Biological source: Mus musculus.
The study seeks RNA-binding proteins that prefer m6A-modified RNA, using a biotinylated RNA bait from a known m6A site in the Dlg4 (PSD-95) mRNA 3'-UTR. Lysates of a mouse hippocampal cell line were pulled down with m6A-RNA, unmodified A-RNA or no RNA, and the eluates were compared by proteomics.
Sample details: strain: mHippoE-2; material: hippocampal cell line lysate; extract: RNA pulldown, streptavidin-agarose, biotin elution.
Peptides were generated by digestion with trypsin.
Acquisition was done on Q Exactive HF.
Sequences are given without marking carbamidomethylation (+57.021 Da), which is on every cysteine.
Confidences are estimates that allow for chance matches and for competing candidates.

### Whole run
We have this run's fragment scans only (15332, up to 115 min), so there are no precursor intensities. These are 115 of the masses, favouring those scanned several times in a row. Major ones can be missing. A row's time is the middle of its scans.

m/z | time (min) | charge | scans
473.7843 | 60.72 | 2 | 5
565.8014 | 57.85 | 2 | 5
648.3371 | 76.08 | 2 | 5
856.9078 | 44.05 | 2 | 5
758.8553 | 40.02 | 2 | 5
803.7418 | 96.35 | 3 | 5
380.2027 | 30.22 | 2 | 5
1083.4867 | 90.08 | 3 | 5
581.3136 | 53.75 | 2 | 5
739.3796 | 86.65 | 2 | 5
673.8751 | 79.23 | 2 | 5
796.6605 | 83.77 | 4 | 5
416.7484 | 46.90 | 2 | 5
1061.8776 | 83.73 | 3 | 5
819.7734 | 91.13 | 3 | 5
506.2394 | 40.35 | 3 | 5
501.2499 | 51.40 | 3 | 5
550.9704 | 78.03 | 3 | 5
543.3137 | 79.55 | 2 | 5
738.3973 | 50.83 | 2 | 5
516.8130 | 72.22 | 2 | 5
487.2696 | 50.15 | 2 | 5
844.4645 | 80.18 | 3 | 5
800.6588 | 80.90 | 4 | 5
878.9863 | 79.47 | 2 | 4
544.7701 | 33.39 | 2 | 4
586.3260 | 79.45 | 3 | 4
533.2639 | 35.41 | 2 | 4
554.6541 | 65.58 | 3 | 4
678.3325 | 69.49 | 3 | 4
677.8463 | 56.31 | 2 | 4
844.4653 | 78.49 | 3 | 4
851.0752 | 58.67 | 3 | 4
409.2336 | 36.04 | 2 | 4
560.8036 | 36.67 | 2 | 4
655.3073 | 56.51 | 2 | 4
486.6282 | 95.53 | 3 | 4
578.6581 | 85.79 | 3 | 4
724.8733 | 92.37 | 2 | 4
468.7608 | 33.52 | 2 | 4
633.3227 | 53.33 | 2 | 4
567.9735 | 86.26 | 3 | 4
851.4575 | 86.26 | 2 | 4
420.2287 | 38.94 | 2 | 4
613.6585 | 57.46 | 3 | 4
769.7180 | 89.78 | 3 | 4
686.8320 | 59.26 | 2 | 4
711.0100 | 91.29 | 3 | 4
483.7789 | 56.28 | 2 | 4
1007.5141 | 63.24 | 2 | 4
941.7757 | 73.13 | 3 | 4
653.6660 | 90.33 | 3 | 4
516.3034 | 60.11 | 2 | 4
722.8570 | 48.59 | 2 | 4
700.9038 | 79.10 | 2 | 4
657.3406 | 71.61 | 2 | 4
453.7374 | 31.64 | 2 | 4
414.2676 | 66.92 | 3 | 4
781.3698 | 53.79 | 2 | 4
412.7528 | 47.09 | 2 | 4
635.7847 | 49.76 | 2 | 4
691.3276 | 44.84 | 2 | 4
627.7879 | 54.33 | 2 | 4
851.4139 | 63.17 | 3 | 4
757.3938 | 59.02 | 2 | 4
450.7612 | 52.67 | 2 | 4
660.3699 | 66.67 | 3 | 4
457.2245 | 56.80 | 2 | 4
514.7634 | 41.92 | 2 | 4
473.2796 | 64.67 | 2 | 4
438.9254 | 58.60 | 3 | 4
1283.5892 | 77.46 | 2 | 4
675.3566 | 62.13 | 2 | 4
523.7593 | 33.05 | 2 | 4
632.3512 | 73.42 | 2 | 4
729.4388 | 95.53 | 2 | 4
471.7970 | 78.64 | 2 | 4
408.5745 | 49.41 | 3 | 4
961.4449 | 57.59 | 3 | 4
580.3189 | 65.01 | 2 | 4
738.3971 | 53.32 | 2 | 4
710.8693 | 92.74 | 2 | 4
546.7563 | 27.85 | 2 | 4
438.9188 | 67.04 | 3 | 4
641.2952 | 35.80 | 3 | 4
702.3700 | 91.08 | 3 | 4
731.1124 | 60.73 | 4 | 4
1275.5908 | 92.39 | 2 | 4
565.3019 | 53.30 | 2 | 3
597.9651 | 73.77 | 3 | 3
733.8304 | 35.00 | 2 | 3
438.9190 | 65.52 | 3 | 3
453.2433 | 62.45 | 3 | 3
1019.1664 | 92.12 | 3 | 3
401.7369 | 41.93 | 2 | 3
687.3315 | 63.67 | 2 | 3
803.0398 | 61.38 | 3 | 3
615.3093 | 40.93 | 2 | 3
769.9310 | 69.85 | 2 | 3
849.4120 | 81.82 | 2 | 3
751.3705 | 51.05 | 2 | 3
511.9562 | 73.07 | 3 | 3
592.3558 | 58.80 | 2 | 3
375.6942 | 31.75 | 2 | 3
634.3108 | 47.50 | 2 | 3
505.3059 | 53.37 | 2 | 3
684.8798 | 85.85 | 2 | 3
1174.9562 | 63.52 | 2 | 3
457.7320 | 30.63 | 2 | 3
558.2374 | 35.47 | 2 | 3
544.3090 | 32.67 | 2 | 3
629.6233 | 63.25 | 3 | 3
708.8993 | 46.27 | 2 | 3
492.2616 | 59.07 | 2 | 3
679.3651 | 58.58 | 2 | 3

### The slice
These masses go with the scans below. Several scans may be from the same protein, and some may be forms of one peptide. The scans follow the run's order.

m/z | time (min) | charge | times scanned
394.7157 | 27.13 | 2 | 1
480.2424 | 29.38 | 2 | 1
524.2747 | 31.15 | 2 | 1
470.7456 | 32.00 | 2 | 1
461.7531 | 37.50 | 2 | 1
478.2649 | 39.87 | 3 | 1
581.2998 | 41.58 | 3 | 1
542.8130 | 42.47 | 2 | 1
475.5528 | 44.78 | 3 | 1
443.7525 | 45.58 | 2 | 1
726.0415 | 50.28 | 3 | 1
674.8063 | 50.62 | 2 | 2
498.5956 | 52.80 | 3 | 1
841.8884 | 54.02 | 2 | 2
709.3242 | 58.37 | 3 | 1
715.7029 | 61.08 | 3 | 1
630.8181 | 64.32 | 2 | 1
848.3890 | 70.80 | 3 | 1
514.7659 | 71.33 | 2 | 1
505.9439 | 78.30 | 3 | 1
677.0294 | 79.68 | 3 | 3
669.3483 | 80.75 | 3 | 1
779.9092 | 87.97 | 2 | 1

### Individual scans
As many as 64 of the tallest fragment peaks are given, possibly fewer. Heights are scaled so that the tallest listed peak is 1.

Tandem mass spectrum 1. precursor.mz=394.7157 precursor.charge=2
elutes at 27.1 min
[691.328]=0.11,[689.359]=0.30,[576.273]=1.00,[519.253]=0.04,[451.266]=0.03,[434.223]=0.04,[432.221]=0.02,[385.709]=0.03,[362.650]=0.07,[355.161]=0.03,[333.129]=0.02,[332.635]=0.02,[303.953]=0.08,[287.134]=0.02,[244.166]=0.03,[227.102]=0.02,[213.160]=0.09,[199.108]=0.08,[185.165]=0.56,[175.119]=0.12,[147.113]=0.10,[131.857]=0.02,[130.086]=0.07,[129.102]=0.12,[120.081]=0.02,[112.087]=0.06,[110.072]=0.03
Ion assignments: 112.087 Imm-R-NH3 | 175.119 y1 | 185.165 a2 | 213.160 b2 | 287.134 y2-NH3 | 385.709 precursor-H2O++ | 432.221 y3 | 519.253 y4 | 576.273 y5 | 689.359 y6
Putative IDs:
1. VLGSQER (0.98)
From: 182 kDa tankyrase-1-binding protein (Tnks1bp1, P58871)

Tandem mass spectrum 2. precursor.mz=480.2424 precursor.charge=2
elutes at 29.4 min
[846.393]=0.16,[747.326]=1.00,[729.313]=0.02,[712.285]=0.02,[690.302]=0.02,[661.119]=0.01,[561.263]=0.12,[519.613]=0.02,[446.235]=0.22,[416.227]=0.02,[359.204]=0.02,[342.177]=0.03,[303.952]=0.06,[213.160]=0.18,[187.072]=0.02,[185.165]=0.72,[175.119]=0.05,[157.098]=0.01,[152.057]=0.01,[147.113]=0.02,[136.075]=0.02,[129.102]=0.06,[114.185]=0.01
Ion assignments: 129.102 VG-CO internal | 157.098 VG internal | 175.119 y1 | 185.165 a2 | 187.072 GE internal | 213.160 b2 | 342.177 y3-NH3 | 359.204 y3 | 446.235 y4 | 561.263 y5 | 690.302 y6 | 729.313 y7-H2O | 747.326 y7 | 846.393 y8
Putative IDs:
1. IVGEDSPSR (0.99)
From: Nuclear receptor corepressor 2 (Ncor2, Q9WU42)

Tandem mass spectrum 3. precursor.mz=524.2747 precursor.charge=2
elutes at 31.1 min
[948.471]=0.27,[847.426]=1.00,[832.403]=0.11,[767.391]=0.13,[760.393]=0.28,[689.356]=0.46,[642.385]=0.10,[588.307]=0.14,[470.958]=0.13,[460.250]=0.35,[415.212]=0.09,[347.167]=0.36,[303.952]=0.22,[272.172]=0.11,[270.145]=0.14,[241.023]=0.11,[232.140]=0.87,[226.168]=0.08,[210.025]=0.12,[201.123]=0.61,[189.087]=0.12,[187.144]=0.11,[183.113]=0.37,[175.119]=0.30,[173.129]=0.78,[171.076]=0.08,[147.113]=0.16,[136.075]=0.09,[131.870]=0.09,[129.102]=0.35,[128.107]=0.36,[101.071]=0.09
Ion assignments: 101.071 Imm-Q | 171.076 TS-H2O internal | 173.129 a2 | 175.119 y1 | 183.113 b2-H2O | 189.087 TS internal | 201.123 b2 | 232.140 y2 | 270.145 b3-H2O | 347.167 y3 | 415.212 y8-H2O++ | 460.250 y4 | 689.356 y6 | 760.393 y7 | 847.426 y8 | 948.471 y9
Putative IDs:
1. VTSATQLN(+0.98)GR (0.99)
From: Protein LSM14 homolog B (Lsm14b, Q8CGC4)

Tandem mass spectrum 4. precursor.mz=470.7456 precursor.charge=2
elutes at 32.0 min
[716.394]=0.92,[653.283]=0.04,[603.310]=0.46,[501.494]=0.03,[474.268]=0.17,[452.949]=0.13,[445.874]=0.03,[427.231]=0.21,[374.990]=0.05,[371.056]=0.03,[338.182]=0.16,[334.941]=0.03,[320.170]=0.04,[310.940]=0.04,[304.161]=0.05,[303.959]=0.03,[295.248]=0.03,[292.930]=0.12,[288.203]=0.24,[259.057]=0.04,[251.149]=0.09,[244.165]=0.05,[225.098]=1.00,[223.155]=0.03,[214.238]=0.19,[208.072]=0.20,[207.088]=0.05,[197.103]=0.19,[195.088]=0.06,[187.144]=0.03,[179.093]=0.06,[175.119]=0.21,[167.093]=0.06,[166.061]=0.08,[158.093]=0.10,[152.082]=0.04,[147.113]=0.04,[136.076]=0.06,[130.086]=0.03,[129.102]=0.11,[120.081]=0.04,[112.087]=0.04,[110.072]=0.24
Ion assignments: 110.072 Imm-H | 112.087 Imm-R-NH3 | 158.093 y1-NH3 | 175.119 y1 | 197.103 a2 | 207.088 b2-H2O | 223.155 HL-CO internal | 225.098 b2 | 251.149 HL internal | 288.203 y2 | 320.170 b3-H2O | 338.182 b3 | 427.231 y7++ | 474.268 y4 | 603.310 y5 | 653.283 b6 | 716.394 y6
Putative IDs:
1. SHLEGELR (0.99)
From: Nuclear receptor corepressor 2 (Ncor2, Q9WU42)

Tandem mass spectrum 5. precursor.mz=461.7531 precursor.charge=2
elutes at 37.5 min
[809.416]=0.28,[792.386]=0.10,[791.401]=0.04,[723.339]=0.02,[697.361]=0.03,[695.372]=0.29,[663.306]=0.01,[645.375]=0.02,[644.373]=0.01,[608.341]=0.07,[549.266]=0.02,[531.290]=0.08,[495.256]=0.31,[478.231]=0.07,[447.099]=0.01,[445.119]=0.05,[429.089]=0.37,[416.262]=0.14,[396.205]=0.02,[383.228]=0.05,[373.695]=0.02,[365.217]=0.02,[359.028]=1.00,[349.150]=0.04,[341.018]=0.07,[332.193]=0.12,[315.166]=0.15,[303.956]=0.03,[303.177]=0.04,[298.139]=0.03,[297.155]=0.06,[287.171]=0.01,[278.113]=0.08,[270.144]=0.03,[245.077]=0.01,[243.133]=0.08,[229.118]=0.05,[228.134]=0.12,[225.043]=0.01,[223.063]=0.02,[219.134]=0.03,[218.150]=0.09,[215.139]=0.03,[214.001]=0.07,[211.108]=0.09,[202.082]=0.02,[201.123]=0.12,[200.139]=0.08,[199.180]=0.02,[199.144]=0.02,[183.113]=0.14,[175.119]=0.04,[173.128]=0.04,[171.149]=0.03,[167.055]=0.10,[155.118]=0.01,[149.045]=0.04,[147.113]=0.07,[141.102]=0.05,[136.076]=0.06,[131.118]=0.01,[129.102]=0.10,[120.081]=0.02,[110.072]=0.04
Ion assignments: 129.102 y1-H2O | 136.076 Imm-Y | 147.113 y1 | 200.139 a2 | 201.123 y2-NH3 | 202.082 NS internal | 211.108 b2-NH3 | 218.150 y2 | 228.134 b2 | 278.113 YN internal | 287.171 a3 | 297.155 b3-H2O | 298.139 b3-NH3 | 315.166 b3 | 332.193 y3 | 349.150 YNA internal | 396.205 y7-H2O++ | 478.231 y4-NH3 | 495.256 y4 | 608.341 y5 | 695.372 y6 | 791.401 y7-H2O | 792.386 y7-NH3 | 809.416 y7
Putative IDs:
1. INSIYNAK (0.99)
From: DENN domain-containing protein 2B (Dennd2b, Q924W7)

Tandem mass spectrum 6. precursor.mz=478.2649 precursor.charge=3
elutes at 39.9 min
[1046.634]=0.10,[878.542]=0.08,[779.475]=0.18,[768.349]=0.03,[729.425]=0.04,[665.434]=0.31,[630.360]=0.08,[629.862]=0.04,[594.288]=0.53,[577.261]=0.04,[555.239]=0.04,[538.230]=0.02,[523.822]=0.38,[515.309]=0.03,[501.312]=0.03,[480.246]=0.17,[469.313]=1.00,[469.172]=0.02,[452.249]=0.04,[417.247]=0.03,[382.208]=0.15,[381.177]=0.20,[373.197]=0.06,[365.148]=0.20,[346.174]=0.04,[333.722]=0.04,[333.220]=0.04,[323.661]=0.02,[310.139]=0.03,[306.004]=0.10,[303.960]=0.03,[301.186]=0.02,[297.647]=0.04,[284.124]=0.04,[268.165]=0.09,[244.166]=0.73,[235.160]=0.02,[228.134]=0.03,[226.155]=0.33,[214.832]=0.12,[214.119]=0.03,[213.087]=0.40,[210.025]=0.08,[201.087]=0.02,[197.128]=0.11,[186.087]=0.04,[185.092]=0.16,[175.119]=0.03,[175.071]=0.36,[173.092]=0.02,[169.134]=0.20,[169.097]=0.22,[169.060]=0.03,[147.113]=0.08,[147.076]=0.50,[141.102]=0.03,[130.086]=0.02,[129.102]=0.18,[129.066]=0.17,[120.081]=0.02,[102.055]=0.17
Ion assignments: 129.102 y1-H2O | 130.086 y1-NH3 | 141.102 PA-CO internal | 147.076 a2 | 147.113 y1 | 169.097 PA internal | 169.134 PV-CO internal | 175.071 b2 | 185.092 SP internal | 197.128 PV internal | 213.087 PD internal | 214.119 VN internal | 226.155 y2-H2O | 235.160 y4++ | 244.166 y2 | 268.165 PAV internal | 284.124 DPA internal | 310.139 PDP internal | 333.220 y6++ | 381.177 PDPA internal | 382.208 PAVN internal | 469.313 y4 | 480.246 PDPAV internal | 515.309 y10-NH3++ | 523.822 y10++ | 555.239 b6 | 594.288 PDPAVN internal | 629.862 y12++ | 665.434 y6 | 768.349 b8 | 779.475 y7 | 878.542 y8 | 1046.634 y10
Putative IDs:
1. SSPDPAVNPVPKPK (0.99)
From: DENN domain-containing protein 2B (Dennd2b, Q924W7)

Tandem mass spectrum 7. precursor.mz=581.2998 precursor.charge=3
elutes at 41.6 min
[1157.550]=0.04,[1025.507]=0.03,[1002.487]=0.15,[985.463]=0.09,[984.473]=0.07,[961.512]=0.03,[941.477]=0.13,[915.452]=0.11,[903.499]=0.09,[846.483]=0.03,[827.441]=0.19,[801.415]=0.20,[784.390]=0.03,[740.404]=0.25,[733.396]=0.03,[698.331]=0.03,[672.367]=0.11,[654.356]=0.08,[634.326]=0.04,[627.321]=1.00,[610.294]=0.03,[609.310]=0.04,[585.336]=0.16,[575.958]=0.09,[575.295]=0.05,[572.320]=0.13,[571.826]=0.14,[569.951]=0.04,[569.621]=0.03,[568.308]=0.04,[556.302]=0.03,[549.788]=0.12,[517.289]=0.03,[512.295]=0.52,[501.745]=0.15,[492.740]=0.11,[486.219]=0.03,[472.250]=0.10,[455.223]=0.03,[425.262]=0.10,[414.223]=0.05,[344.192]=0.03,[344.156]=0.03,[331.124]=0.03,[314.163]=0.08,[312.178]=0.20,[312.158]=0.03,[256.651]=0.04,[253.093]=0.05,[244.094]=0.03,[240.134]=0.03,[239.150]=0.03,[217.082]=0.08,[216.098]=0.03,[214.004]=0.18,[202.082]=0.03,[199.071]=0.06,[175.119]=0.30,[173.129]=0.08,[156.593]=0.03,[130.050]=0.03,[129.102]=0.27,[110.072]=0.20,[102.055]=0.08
Ion assignments: 102.055 Imm-E | 110.072 Imm-H | 156.593 y2++ | 175.119 y1 | 199.071 SE-H2O internal | 202.082 NS internal | 216.098 SQ internal | 217.082 SE internal | 244.094 EN internal | 256.651 y4++ | 312.178 y2 | 314.163 y5++ | 331.124 SEN internal | 344.156 SQQ internal | 344.192 b3 | 414.223 y7++ | 425.262 y3 | 455.223 b4-NH3 | 472.250 b4 | 492.740 b9-H2O++ | 501.745 b9++ | 512.295 y4 | 568.308 b5-NH3 | 575.295 precursor-H2O+++ | 585.336 b5 | 609.310 y5-H2O | 610.294 y5-NH3 | 627.321 y5 | 654.356 b6-H2O | 672.367 b6 | 740.404 y6 | 784.390 b14++ | 801.415 b7 | 827.441 y7 | 915.452 b8 | 941.477 y8 | 984.473 b9-H2O | 985.463 b9-NH3 | 1002.487 b9 | 1157.550 y10
Putative IDs:
1. KSQQLSENSLDSLHR (0.99)
From: DENN domain-containing protein 2B (Dennd2b, Q924W7)

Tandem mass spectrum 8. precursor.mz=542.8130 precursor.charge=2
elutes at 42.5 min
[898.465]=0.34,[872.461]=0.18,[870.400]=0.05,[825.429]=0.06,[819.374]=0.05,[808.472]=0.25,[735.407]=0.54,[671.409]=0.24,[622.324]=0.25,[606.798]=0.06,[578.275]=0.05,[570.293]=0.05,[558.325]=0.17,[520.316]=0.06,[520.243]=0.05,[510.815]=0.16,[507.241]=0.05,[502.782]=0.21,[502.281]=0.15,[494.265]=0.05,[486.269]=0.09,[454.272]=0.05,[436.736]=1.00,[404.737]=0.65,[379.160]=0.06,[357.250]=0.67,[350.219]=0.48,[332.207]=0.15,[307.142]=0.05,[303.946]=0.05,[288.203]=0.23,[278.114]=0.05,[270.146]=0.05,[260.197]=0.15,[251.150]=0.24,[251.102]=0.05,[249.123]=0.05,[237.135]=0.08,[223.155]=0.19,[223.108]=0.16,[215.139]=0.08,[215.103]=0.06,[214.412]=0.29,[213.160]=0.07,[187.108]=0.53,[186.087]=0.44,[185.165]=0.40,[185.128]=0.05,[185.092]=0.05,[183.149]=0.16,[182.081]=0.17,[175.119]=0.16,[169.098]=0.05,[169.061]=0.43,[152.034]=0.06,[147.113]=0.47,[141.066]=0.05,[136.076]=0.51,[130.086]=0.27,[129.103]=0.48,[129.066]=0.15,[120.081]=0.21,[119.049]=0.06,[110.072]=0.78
Ion assignments: 110.072 Imm-H | 129.103 y1-H2O | 130.086 y1-NH3 | 147.113 y1 | 185.165 a2 | 213.160 b2 | 260.197 y2 | 332.207 b3-H2O | 350.219 b3 | 404.737 y7-CH4SO++ | 436.736 y7++ | 454.272 y8-CH4SO++ | 486.269 y8++ | 494.265 y4 | 510.815 precursor-CH4SO++ | 558.325 y5-CH4SO | 622.324 y5 | 671.409 y6-CH4SO | 735.407 y6 | 808.472 y7-CH4SO | 825.429 b7 | 872.461 y7
Putative IDs:
1. LVHIQSM(+15.99)LK (0.99)
From: DENN domain-containing protein 2B (Dennd2b, Q924W7)

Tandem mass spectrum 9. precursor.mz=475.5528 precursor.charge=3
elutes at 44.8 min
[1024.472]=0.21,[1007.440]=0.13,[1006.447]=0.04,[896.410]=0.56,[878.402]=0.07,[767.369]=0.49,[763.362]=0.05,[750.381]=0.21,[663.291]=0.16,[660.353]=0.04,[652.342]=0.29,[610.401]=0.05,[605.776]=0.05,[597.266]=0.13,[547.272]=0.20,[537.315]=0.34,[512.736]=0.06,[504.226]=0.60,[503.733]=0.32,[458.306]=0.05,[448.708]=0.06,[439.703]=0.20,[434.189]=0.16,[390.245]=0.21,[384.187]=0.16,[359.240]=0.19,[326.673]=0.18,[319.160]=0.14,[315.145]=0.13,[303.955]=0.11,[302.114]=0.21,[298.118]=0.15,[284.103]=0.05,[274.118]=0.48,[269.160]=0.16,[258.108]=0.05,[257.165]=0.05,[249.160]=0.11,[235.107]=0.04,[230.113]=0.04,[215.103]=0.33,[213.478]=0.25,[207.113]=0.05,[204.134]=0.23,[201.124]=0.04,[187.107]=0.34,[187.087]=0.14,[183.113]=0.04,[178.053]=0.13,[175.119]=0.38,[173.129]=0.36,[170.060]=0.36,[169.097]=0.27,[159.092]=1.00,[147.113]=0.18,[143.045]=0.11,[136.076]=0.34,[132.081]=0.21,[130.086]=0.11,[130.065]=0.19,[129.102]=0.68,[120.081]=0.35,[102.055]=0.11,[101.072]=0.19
Ion assignments: none made
Putative IDs: unidentified

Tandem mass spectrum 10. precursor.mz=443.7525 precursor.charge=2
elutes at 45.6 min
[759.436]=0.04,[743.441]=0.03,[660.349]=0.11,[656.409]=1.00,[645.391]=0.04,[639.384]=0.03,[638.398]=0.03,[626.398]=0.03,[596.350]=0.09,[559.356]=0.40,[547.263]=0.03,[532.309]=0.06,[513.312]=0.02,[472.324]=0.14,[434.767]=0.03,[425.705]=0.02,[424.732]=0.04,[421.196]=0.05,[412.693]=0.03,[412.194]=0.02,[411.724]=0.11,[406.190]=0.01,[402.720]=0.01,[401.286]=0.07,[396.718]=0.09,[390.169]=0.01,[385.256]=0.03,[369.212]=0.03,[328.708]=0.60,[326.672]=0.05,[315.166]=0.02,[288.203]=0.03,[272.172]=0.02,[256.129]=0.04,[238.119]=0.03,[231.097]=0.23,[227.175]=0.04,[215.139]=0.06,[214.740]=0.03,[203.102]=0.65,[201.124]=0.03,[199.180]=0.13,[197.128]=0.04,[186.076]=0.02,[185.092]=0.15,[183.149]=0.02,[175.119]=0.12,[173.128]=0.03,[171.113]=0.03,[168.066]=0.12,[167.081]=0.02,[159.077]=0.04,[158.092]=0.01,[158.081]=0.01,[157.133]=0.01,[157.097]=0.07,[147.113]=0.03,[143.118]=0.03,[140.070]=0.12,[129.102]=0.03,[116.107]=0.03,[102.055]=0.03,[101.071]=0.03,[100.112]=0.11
Ion assignments: 102.055 Imm-E | 157.097 PS-CO internal | 158.092 y1-NH3 | 159.077 SA internal | 167.081 PS-H2O internal | 175.119 y1 | 185.092 PS internal | 199.180 LL-CO internal | 203.102 a2 | 227.175 LL internal | 231.097 b2 | 238.119 PSA-H2O internal | 256.129 PSA internal | 288.203 y2 | 328.708 y6++ | 369.212 PSAL internal | 401.286 y3 | 472.324 y4 | 559.356 y5 | 638.398 y6-H2O | 639.384 y6-NH3 | 656.409 y6
Putative IDs:
1. TEPSALLR (0.99)
From: DENN domain-containing protein 2B (Dennd2b, Q924W7)

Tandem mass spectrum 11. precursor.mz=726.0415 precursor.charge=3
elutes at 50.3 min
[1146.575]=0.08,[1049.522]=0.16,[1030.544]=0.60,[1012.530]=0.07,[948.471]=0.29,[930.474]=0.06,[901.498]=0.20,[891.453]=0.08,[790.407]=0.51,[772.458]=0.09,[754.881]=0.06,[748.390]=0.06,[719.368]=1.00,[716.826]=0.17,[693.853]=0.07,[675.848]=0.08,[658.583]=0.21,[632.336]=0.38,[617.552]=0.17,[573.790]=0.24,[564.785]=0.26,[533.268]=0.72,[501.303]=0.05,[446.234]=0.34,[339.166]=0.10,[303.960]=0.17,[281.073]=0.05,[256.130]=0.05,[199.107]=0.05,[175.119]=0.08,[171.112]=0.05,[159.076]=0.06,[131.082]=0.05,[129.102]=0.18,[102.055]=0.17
Ion assignments: 102.055 Imm-E | 131.082 TG-CO internal | 159.076 TG internal | 171.112 LG internal | 175.119 y1 | 199.107 PT internal | 256.130 PTG internal | 446.234 y4 | 501.303 b5 | 533.268 y5 | 564.785 y12-H2O++ | 573.790 y12++ | 632.336 y6 | 693.853 b14++ | 719.368 y7 | 772.458 b8 | 790.407 y8 | 891.453 y9 | 901.498 b9 | 948.471 y10 | 1012.530 b10-H2O | 1030.544 b10 | 1049.522 y11 | 1146.575 y12
Putative IDs:
1. KTGTLGTLEEPTGTASVSPSSR (0.99)
From: DENN domain-containing protein 2B (Dennd2b, Q924W7)

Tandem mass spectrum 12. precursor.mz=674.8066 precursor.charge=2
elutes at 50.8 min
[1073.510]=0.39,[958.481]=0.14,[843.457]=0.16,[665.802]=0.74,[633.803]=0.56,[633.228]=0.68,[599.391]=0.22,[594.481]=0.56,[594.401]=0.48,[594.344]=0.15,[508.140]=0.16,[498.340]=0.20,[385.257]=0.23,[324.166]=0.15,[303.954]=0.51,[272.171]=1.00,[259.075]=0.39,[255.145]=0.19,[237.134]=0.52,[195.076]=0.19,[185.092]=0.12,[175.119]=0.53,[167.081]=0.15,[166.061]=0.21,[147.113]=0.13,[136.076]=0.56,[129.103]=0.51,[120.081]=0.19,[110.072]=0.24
Ion assignments: 175.119 y1 | 255.145 y2-NH3 | 259.075 b2-NH3 | 272.171 y2 | 385.257 y3 | 498.340 y4 | 599.391 y5 | 665.802 precursor-H2O++ | 843.457 y7 | 958.481 y8 | 1073.510 y9
Putative IDs:
1. QM(+15.99)DDEDTLLPR (0.99)
From: DENN domain-containing protein 2B (Dennd2b, Q924W7)

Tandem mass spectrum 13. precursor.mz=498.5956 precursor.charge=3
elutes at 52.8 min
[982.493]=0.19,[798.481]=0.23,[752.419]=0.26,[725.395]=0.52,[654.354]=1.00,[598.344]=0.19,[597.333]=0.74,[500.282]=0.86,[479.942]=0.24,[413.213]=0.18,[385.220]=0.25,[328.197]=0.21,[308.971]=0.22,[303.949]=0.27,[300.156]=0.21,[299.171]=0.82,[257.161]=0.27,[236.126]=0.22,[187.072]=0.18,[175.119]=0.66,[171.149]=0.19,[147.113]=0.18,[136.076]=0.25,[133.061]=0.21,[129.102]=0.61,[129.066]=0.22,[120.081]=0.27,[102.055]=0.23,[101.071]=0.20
Ion assignments: 101.071 a2 | 102.055 Imm-E | 129.066 b2 | 175.119 y1 | 187.072 GE internal | 299.171 y5++ | 385.220 y3-H2O | 413.213 b6 | 500.282 y4 | 597.333 y5 | 654.354 y6 | 725.395 y7 | 982.493 y10
Putative IDs:
1. AGGVAGVAGEAGPPLDR (0.99)
From: DENN domain-containing protein 2B (Dennd2b, Q924W7)

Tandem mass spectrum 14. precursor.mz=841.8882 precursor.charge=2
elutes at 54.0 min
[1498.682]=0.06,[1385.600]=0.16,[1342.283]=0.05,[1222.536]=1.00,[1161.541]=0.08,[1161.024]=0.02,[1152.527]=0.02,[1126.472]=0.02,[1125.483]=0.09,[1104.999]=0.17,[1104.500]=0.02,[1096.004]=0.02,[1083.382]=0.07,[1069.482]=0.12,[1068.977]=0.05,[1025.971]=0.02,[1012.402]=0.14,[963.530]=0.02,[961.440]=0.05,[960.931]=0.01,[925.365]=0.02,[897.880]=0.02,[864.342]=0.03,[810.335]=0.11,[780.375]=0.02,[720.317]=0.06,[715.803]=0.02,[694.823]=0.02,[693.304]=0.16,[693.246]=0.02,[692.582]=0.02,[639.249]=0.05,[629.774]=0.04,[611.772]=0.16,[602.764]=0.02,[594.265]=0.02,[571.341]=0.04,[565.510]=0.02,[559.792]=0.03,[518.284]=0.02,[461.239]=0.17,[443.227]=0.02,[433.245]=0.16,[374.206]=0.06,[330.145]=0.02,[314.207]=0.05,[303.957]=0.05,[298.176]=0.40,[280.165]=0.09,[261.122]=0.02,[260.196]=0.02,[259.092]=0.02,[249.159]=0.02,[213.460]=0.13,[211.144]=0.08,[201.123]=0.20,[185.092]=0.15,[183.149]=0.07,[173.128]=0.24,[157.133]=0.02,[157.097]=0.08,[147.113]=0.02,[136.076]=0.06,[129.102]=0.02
Ion assignments: 136.076 Imm-Y | 157.097 a2 | 173.128 LS-CO internal | 183.149 PI-CO internal | 185.092 b2 | 201.123 LS internal | 211.144 PI internal | 261.122 YP internal | 280.165 b3-H2O | 298.176 b3 | 374.206 PIY internal | 433.245 a4 | 443.227 b4-H2O | 461.239 b4 | 594.265 y5 | 602.764 y11-H2O++ | 611.772 y11++ | 693.304 y12++ | 810.335 y7 | 925.365 y8 | 1012.402 y9 | 1125.483 y10 | 1222.536 y11 | 1385.600 y12 | 1498.682 y13
Putative IDs:
1. SPIYPLSDSETSACR (0.99)
From: DENN domain-containing protein 2B (Dennd2b, Q924W7)

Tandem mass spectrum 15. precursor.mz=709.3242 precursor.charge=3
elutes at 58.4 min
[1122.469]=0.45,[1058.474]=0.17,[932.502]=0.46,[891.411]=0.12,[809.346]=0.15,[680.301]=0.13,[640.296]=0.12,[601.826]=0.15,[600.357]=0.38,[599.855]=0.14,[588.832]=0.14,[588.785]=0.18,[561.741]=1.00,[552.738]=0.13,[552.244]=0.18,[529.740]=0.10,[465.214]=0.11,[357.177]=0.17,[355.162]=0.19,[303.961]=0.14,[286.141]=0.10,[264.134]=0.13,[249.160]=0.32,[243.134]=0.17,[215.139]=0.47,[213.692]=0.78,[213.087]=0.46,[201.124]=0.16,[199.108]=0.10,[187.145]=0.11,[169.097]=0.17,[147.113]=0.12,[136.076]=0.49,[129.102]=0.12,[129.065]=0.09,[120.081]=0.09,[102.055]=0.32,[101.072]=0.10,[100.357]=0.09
Ion assignments: 101.072 Imm-Q | 102.055 Imm-E | 129.102 y1-H2O | 136.076 Imm-Y | 147.113 y1 | 201.124 a2 | 357.177 b3 | 465.214 y4 | 529.740 y10-CH4SO++ | 552.244 y5 | 552.738 y10-H2O++ | 561.741 y10++ | 680.301 y6 | 809.346 y7 | 891.411 b7 | 1058.474 y10-CH4SO | 1122.469 y10
Putative IDs:
1. VEQYLEELPDTEQSGM(+15.99)NK (0.90)
From: DENN domain-containing protein 2B (Dennd2b, Q924W7)

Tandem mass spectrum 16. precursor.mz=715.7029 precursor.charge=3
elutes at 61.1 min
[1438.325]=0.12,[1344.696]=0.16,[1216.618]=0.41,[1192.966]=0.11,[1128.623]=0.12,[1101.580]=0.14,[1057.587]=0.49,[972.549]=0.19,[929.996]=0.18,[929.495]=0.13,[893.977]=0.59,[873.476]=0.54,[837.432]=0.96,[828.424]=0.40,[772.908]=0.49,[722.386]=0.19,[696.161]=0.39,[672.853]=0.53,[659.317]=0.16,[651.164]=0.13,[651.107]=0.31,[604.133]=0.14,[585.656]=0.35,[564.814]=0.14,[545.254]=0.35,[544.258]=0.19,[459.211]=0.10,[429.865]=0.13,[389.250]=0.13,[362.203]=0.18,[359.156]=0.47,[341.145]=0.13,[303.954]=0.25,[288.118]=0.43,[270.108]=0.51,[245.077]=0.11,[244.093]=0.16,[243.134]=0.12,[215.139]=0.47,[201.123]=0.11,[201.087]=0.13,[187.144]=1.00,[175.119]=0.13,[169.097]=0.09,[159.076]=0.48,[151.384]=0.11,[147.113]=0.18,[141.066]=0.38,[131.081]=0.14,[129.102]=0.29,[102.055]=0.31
Ion assignments: 102.055 Imm-E | 129.102 y1-H2O | 131.081 a2 | 141.066 b2-H2O | 147.113 y1 | 159.076 b2 | 169.097 AP internal | 201.087 EA internal | 201.123 TV internal | 215.139 IE-CO internal | 243.134 IE internal | 270.108 b3-H2O | 288.118 b3 | 341.145 b4-H2O | 359.156 b4 | 362.203 y4 | 564.814 y11++ | 672.853 y13++ | 722.386 y14++ | 772.908 y15++ | 828.424 y16-H2O++ | 837.432 y16++ | 893.977 y17++ | 929.495 y18++ | 929.996 y18++ isotope | 1057.587 y10 | 1128.623 y11 | 1344.696 y13
Putative IDs:
1. GTEAIETVSEAPLKVEEAGSK (0.99)
From: Nuclear receptor corepressor 2 (Ncor2, Q9WU42)

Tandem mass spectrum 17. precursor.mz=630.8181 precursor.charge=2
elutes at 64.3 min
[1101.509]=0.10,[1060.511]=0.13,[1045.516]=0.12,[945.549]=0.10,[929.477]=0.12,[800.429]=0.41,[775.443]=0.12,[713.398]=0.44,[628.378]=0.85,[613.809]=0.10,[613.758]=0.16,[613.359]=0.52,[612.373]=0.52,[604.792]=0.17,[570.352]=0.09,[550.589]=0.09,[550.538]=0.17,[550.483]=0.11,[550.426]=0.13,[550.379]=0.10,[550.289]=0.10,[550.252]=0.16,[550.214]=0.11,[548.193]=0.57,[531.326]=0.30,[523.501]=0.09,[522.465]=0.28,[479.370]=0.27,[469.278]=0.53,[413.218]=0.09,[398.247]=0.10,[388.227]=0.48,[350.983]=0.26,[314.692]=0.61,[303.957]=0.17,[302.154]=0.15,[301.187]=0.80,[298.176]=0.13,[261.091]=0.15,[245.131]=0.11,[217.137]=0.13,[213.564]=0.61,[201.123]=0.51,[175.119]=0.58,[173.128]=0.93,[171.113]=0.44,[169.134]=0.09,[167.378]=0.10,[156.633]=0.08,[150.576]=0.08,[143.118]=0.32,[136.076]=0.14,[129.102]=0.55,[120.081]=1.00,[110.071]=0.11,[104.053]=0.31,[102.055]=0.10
Ion assignments: 102.055 Imm-E | 104.053 Imm-M | 120.081 Imm-F | 129.102 y1-H2O | 173.128 a2 | 201.123 b2 | 301.187 y3 | 413.218 PFPA internal | 469.278 y5 | 713.398 y7 | 800.429 y8 | 929.477 y9 | 1060.511 y10
Putative IDs:
1. SLMESPFPAPGK (0.99)
From: DENN domain-containing protein 2B (Dennd2b, Q924W7)

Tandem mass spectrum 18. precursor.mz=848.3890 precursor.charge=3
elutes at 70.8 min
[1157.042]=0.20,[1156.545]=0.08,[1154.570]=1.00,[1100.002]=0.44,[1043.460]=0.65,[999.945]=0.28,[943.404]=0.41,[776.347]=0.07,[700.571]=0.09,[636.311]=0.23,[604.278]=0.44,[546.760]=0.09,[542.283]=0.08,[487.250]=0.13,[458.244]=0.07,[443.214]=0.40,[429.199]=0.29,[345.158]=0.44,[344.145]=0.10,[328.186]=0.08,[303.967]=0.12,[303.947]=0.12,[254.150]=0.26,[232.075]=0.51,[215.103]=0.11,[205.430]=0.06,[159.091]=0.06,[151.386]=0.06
Ion assignments: 215.103 DV internal | 232.075 b2 | 344.145 DVE internal | 345.158 b3 | 458.244 b4 | 546.760 y9++ | 604.278 y10++ | 636.311 y5 | 943.404 y16++ | 999.945 y17++ | 1043.460 y18++ | 1100.002 y19++ | 1156.545 y20++ | 1157.042 y20++ isotope
Putative IDs:
1. ACLISLGYDVEN(+0.98)DRQGDAEFNR (0.90)
From: Alpha-actinin-4 (Actn4, P57780)

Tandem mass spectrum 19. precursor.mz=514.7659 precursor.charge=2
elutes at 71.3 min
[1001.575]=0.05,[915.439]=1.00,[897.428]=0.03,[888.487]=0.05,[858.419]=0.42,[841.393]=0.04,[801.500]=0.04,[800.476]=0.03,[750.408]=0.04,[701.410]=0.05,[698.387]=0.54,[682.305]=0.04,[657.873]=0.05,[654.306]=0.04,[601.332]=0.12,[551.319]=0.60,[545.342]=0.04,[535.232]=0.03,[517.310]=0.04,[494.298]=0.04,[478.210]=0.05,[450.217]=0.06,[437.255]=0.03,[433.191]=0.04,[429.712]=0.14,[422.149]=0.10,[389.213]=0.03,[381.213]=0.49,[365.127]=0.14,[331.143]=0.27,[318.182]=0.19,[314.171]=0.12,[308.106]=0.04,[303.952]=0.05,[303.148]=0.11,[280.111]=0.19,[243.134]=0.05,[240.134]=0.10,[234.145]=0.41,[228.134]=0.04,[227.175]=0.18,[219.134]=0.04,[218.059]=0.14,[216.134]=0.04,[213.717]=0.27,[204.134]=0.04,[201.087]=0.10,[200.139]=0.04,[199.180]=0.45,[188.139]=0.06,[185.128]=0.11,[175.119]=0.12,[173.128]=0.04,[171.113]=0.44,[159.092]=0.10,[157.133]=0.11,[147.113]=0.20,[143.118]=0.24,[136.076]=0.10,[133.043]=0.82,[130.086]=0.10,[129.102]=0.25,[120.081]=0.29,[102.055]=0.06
Ion assignments: 120.081 Imm-F | 129.102 y1-H2O | 130.086 y1-NH3 | 133.043 Imm-C(cam) | 143.118 a2 | 147.113 y1 | 171.113 b2 | 216.134 y2-H2O | 218.059 GC internal | 234.145 y2 | 280.111 CF-CO internal | 303.148 a3 | 308.106 CF internal | 318.182 FGL internal | 331.143 b3 | 365.127 GCF internal | 381.213 y3 | 422.149 GCFG internal | 429.712 y7++ | 450.217 a4 | 478.210 b4 | 494.298 y4 | 535.232 b5 | 551.319 y5 | 698.387 y6 | 841.393 y7-NH3 | 858.419 y7 | 897.428 y8-H2O | 915.439 y8
Putative IDs:
1. LGCFGLFSK (0.99)
From: DENN domain-containing protein 2B (Dennd2b, Q924W7) (or a close relative)

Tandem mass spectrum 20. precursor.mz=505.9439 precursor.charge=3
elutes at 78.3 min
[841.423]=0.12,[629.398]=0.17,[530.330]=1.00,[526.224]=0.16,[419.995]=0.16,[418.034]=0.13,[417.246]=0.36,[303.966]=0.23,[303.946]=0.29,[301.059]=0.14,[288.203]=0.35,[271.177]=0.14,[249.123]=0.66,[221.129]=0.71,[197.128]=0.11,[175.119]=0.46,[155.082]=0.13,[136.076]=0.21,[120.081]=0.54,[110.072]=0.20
Ion assignments: 120.081 Imm-F | 155.082 PG internal | 175.119 y1 | 221.129 a2 | 249.123 b2 | 271.177 y2-NH3 | 288.203 y2 | 417.246 y3 | 526.224 PGAGNE internal | 530.330 y4 | 629.398 y5
Putative IDs:
1. TFLPGAGNEVLELR (0.90)
From: DENN domain-containing protein 2B (Dennd2b, Q924W7)

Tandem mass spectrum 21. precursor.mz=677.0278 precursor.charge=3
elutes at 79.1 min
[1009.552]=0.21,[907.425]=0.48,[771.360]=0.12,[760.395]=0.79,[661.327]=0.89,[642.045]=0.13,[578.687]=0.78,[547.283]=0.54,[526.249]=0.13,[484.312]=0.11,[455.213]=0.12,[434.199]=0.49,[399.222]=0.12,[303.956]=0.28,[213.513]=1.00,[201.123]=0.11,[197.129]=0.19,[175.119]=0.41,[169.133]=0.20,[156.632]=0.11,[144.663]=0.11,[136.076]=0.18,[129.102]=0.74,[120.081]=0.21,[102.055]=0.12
Ion assignments: 102.055 Imm-E | 169.133 PV-CO internal | 175.119 y1 | 197.129 PV internal | 434.199 y4 | 455.213 PVEE internal | 484.312 b4 | 526.249 PVEEA internal | 547.283 y5 | 661.327 y6 | 760.395 y7 | 907.425 y8 | 1009.552 b9
Putative IDs:
1. LKELPVEEALM(+15.99)VNLGSDR (0.90)
From: DENN domain-containing protein 2B (Dennd2b, Q924W7)

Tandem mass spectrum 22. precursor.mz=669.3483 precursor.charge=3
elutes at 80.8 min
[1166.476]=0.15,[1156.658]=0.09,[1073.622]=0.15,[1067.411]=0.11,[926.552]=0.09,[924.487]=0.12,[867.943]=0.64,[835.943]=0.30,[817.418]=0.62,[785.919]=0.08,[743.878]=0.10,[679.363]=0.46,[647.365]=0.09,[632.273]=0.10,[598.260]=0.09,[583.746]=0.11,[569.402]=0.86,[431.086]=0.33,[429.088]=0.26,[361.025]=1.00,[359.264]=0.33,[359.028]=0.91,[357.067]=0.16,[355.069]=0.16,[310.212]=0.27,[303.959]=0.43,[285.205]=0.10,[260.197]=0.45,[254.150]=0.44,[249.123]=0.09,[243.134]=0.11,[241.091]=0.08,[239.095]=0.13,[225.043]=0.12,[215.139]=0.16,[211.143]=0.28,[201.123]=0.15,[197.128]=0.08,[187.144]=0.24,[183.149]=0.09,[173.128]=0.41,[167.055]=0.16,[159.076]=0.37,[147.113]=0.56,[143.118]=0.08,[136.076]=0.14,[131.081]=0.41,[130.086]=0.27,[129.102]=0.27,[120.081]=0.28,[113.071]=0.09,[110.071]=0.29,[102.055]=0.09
Ion assignments: 102.055 Imm-E | 110.071 Imm-H | 120.081 Imm-F | 129.102 y1-H2O | 130.086 y1-NH3 | 131.081 a2 | 147.113 y1 | 159.076 b2 | 173.128 SI-CO internal | 183.149 PI-CO internal | 187.144 IT-CO internal | 197.128 VP internal | 201.123 SI internal | 211.143 PI internal | 215.139 IT internal | 249.123 TF internal | 254.150 b3-H2O | 260.197 y2 | 285.205 y5++ | 310.212 VPI internal | 359.264 y3 | 569.402 y5 | 647.365 y11-CH4SO++ | 679.363 y11++ | 743.878 y12++ | 817.418 y13++ | 835.943 y14-CH4SO++ | 867.943 y14++ | 924.487 y15++ | 926.552 y8 | 1073.622 y9 | 1156.658 y10-CH4SO
Putative IDs:
1. ASITFEHM(+15.99)FEEVPIVIK (0.99)
From: Eukaryotic translation initiation factor 3 subunit H (Eif3h, Q91WK2)

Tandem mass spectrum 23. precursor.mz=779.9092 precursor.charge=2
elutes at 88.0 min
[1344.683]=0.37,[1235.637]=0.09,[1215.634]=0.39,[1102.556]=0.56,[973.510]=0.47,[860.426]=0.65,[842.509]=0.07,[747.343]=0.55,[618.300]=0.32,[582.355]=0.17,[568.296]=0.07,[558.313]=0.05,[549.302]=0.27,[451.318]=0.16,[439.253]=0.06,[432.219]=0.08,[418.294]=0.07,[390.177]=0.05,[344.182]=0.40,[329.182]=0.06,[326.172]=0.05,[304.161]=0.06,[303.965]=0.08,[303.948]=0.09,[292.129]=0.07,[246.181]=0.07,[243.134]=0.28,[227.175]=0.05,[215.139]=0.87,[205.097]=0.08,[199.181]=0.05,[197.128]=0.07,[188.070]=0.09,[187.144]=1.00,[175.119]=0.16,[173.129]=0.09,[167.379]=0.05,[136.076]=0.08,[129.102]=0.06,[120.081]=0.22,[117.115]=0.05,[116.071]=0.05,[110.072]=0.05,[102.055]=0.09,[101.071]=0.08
Ion assignments: 101.071 Imm-Q | 102.055 Imm-E | 175.119 y1 | 187.144 a2 | 197.128 b2-H2O | 199.181 LL-CO internal | 215.139 b2 | 227.175 LL internal | 243.134 LE internal | 304.161 y2 | 326.172 b3-H2O | 344.182 b3 | 432.219 y3 | 439.253 b4-H2O | 568.296 b5-H2O | 618.300 y4 | 747.343 y5 | 860.426 y6 | 973.510 y7 | 1102.556 y8 | 1215.634 y9 | 1344.683 y10
Putative IDs:
1. TLELELLEWQER (0.99)
From: DENN domain-containing protein 2B (Dennd2b, Q924W7)

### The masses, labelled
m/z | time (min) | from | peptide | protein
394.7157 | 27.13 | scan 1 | VLGSQER | Tnks1bp1
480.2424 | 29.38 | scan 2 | IVGEDSPSR | Ncor2
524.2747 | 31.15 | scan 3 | VTSATQLN(+0.98)GR | Lsm14b
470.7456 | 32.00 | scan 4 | SHLEGELR | Ncor2
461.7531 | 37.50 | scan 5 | INSIYNAK | Dennd2b
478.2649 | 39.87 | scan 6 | SSPDPAVNPVPKPK | Dennd2b
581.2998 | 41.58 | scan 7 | KSQQLSENSLDSLHR | Dennd2b
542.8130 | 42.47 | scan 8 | LVHIQSM(+15.99)LK | Dennd2b
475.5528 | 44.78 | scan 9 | not assigned | -
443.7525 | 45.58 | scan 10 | TEPSALLR | Dennd2b
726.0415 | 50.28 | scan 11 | KTGTLGTLEEPTGTASVSPSSR | Dennd2b
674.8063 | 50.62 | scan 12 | QM(+15.99)DDEDTLLPR | Dennd2b
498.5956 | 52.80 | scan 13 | AGGVAGVAGEAGPPLDR | Dennd2b
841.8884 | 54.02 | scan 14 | SPIYPLSDSETSACR | Dennd2b
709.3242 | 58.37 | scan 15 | VEQYLEELPDTEQSGM(+15.99)NK | Dennd2b
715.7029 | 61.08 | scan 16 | GTEAIETVSEAPLKVEEAGSK | Ncor2
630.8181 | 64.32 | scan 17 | SLMESPFPAPGK | Dennd2b
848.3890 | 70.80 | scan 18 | ACLISLGYDVEN(+0.98)DRQGDAEFNR | Actn4
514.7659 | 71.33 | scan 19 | LGCFGLFSK | Dennd2b (or a close relative)
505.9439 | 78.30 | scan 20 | TFLPGAGNEVLELR | Dennd2b
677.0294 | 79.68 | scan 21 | LKELPVEEALM(+15.99)VNLGSDR | Dennd2b
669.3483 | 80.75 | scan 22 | ASITFEHM(+15.99)FEEVPIVIK | Eif3h
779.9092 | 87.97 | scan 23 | TLELELLEWQER | Dennd2b

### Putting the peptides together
- Scans 2, 4 and 16: 3 peptides of Nuclear receptor corepressor 2 (Ncor2, Q9WU42). These scans cover residues 879-899, 1215-1223 and 2035-2042 of its 2472 residues.
- Scans 5, 6, 7, 8, 10, 11, 12, 13, 14, 15, 17, 19, 20, 21 and 23: 15 peptides of DENN domain-containing protein 2B (Dennd2b, Q924W7). These scans cover residues 42-56, 260-267, 313-351, 375-388, 511-525, 617-624, 665-673, 680-691, 799-807, 829-840, 846-859, 956-973, 977-987 and 1101-1118 of its 1134 residues. 1 of the peptides could also come from a close relative.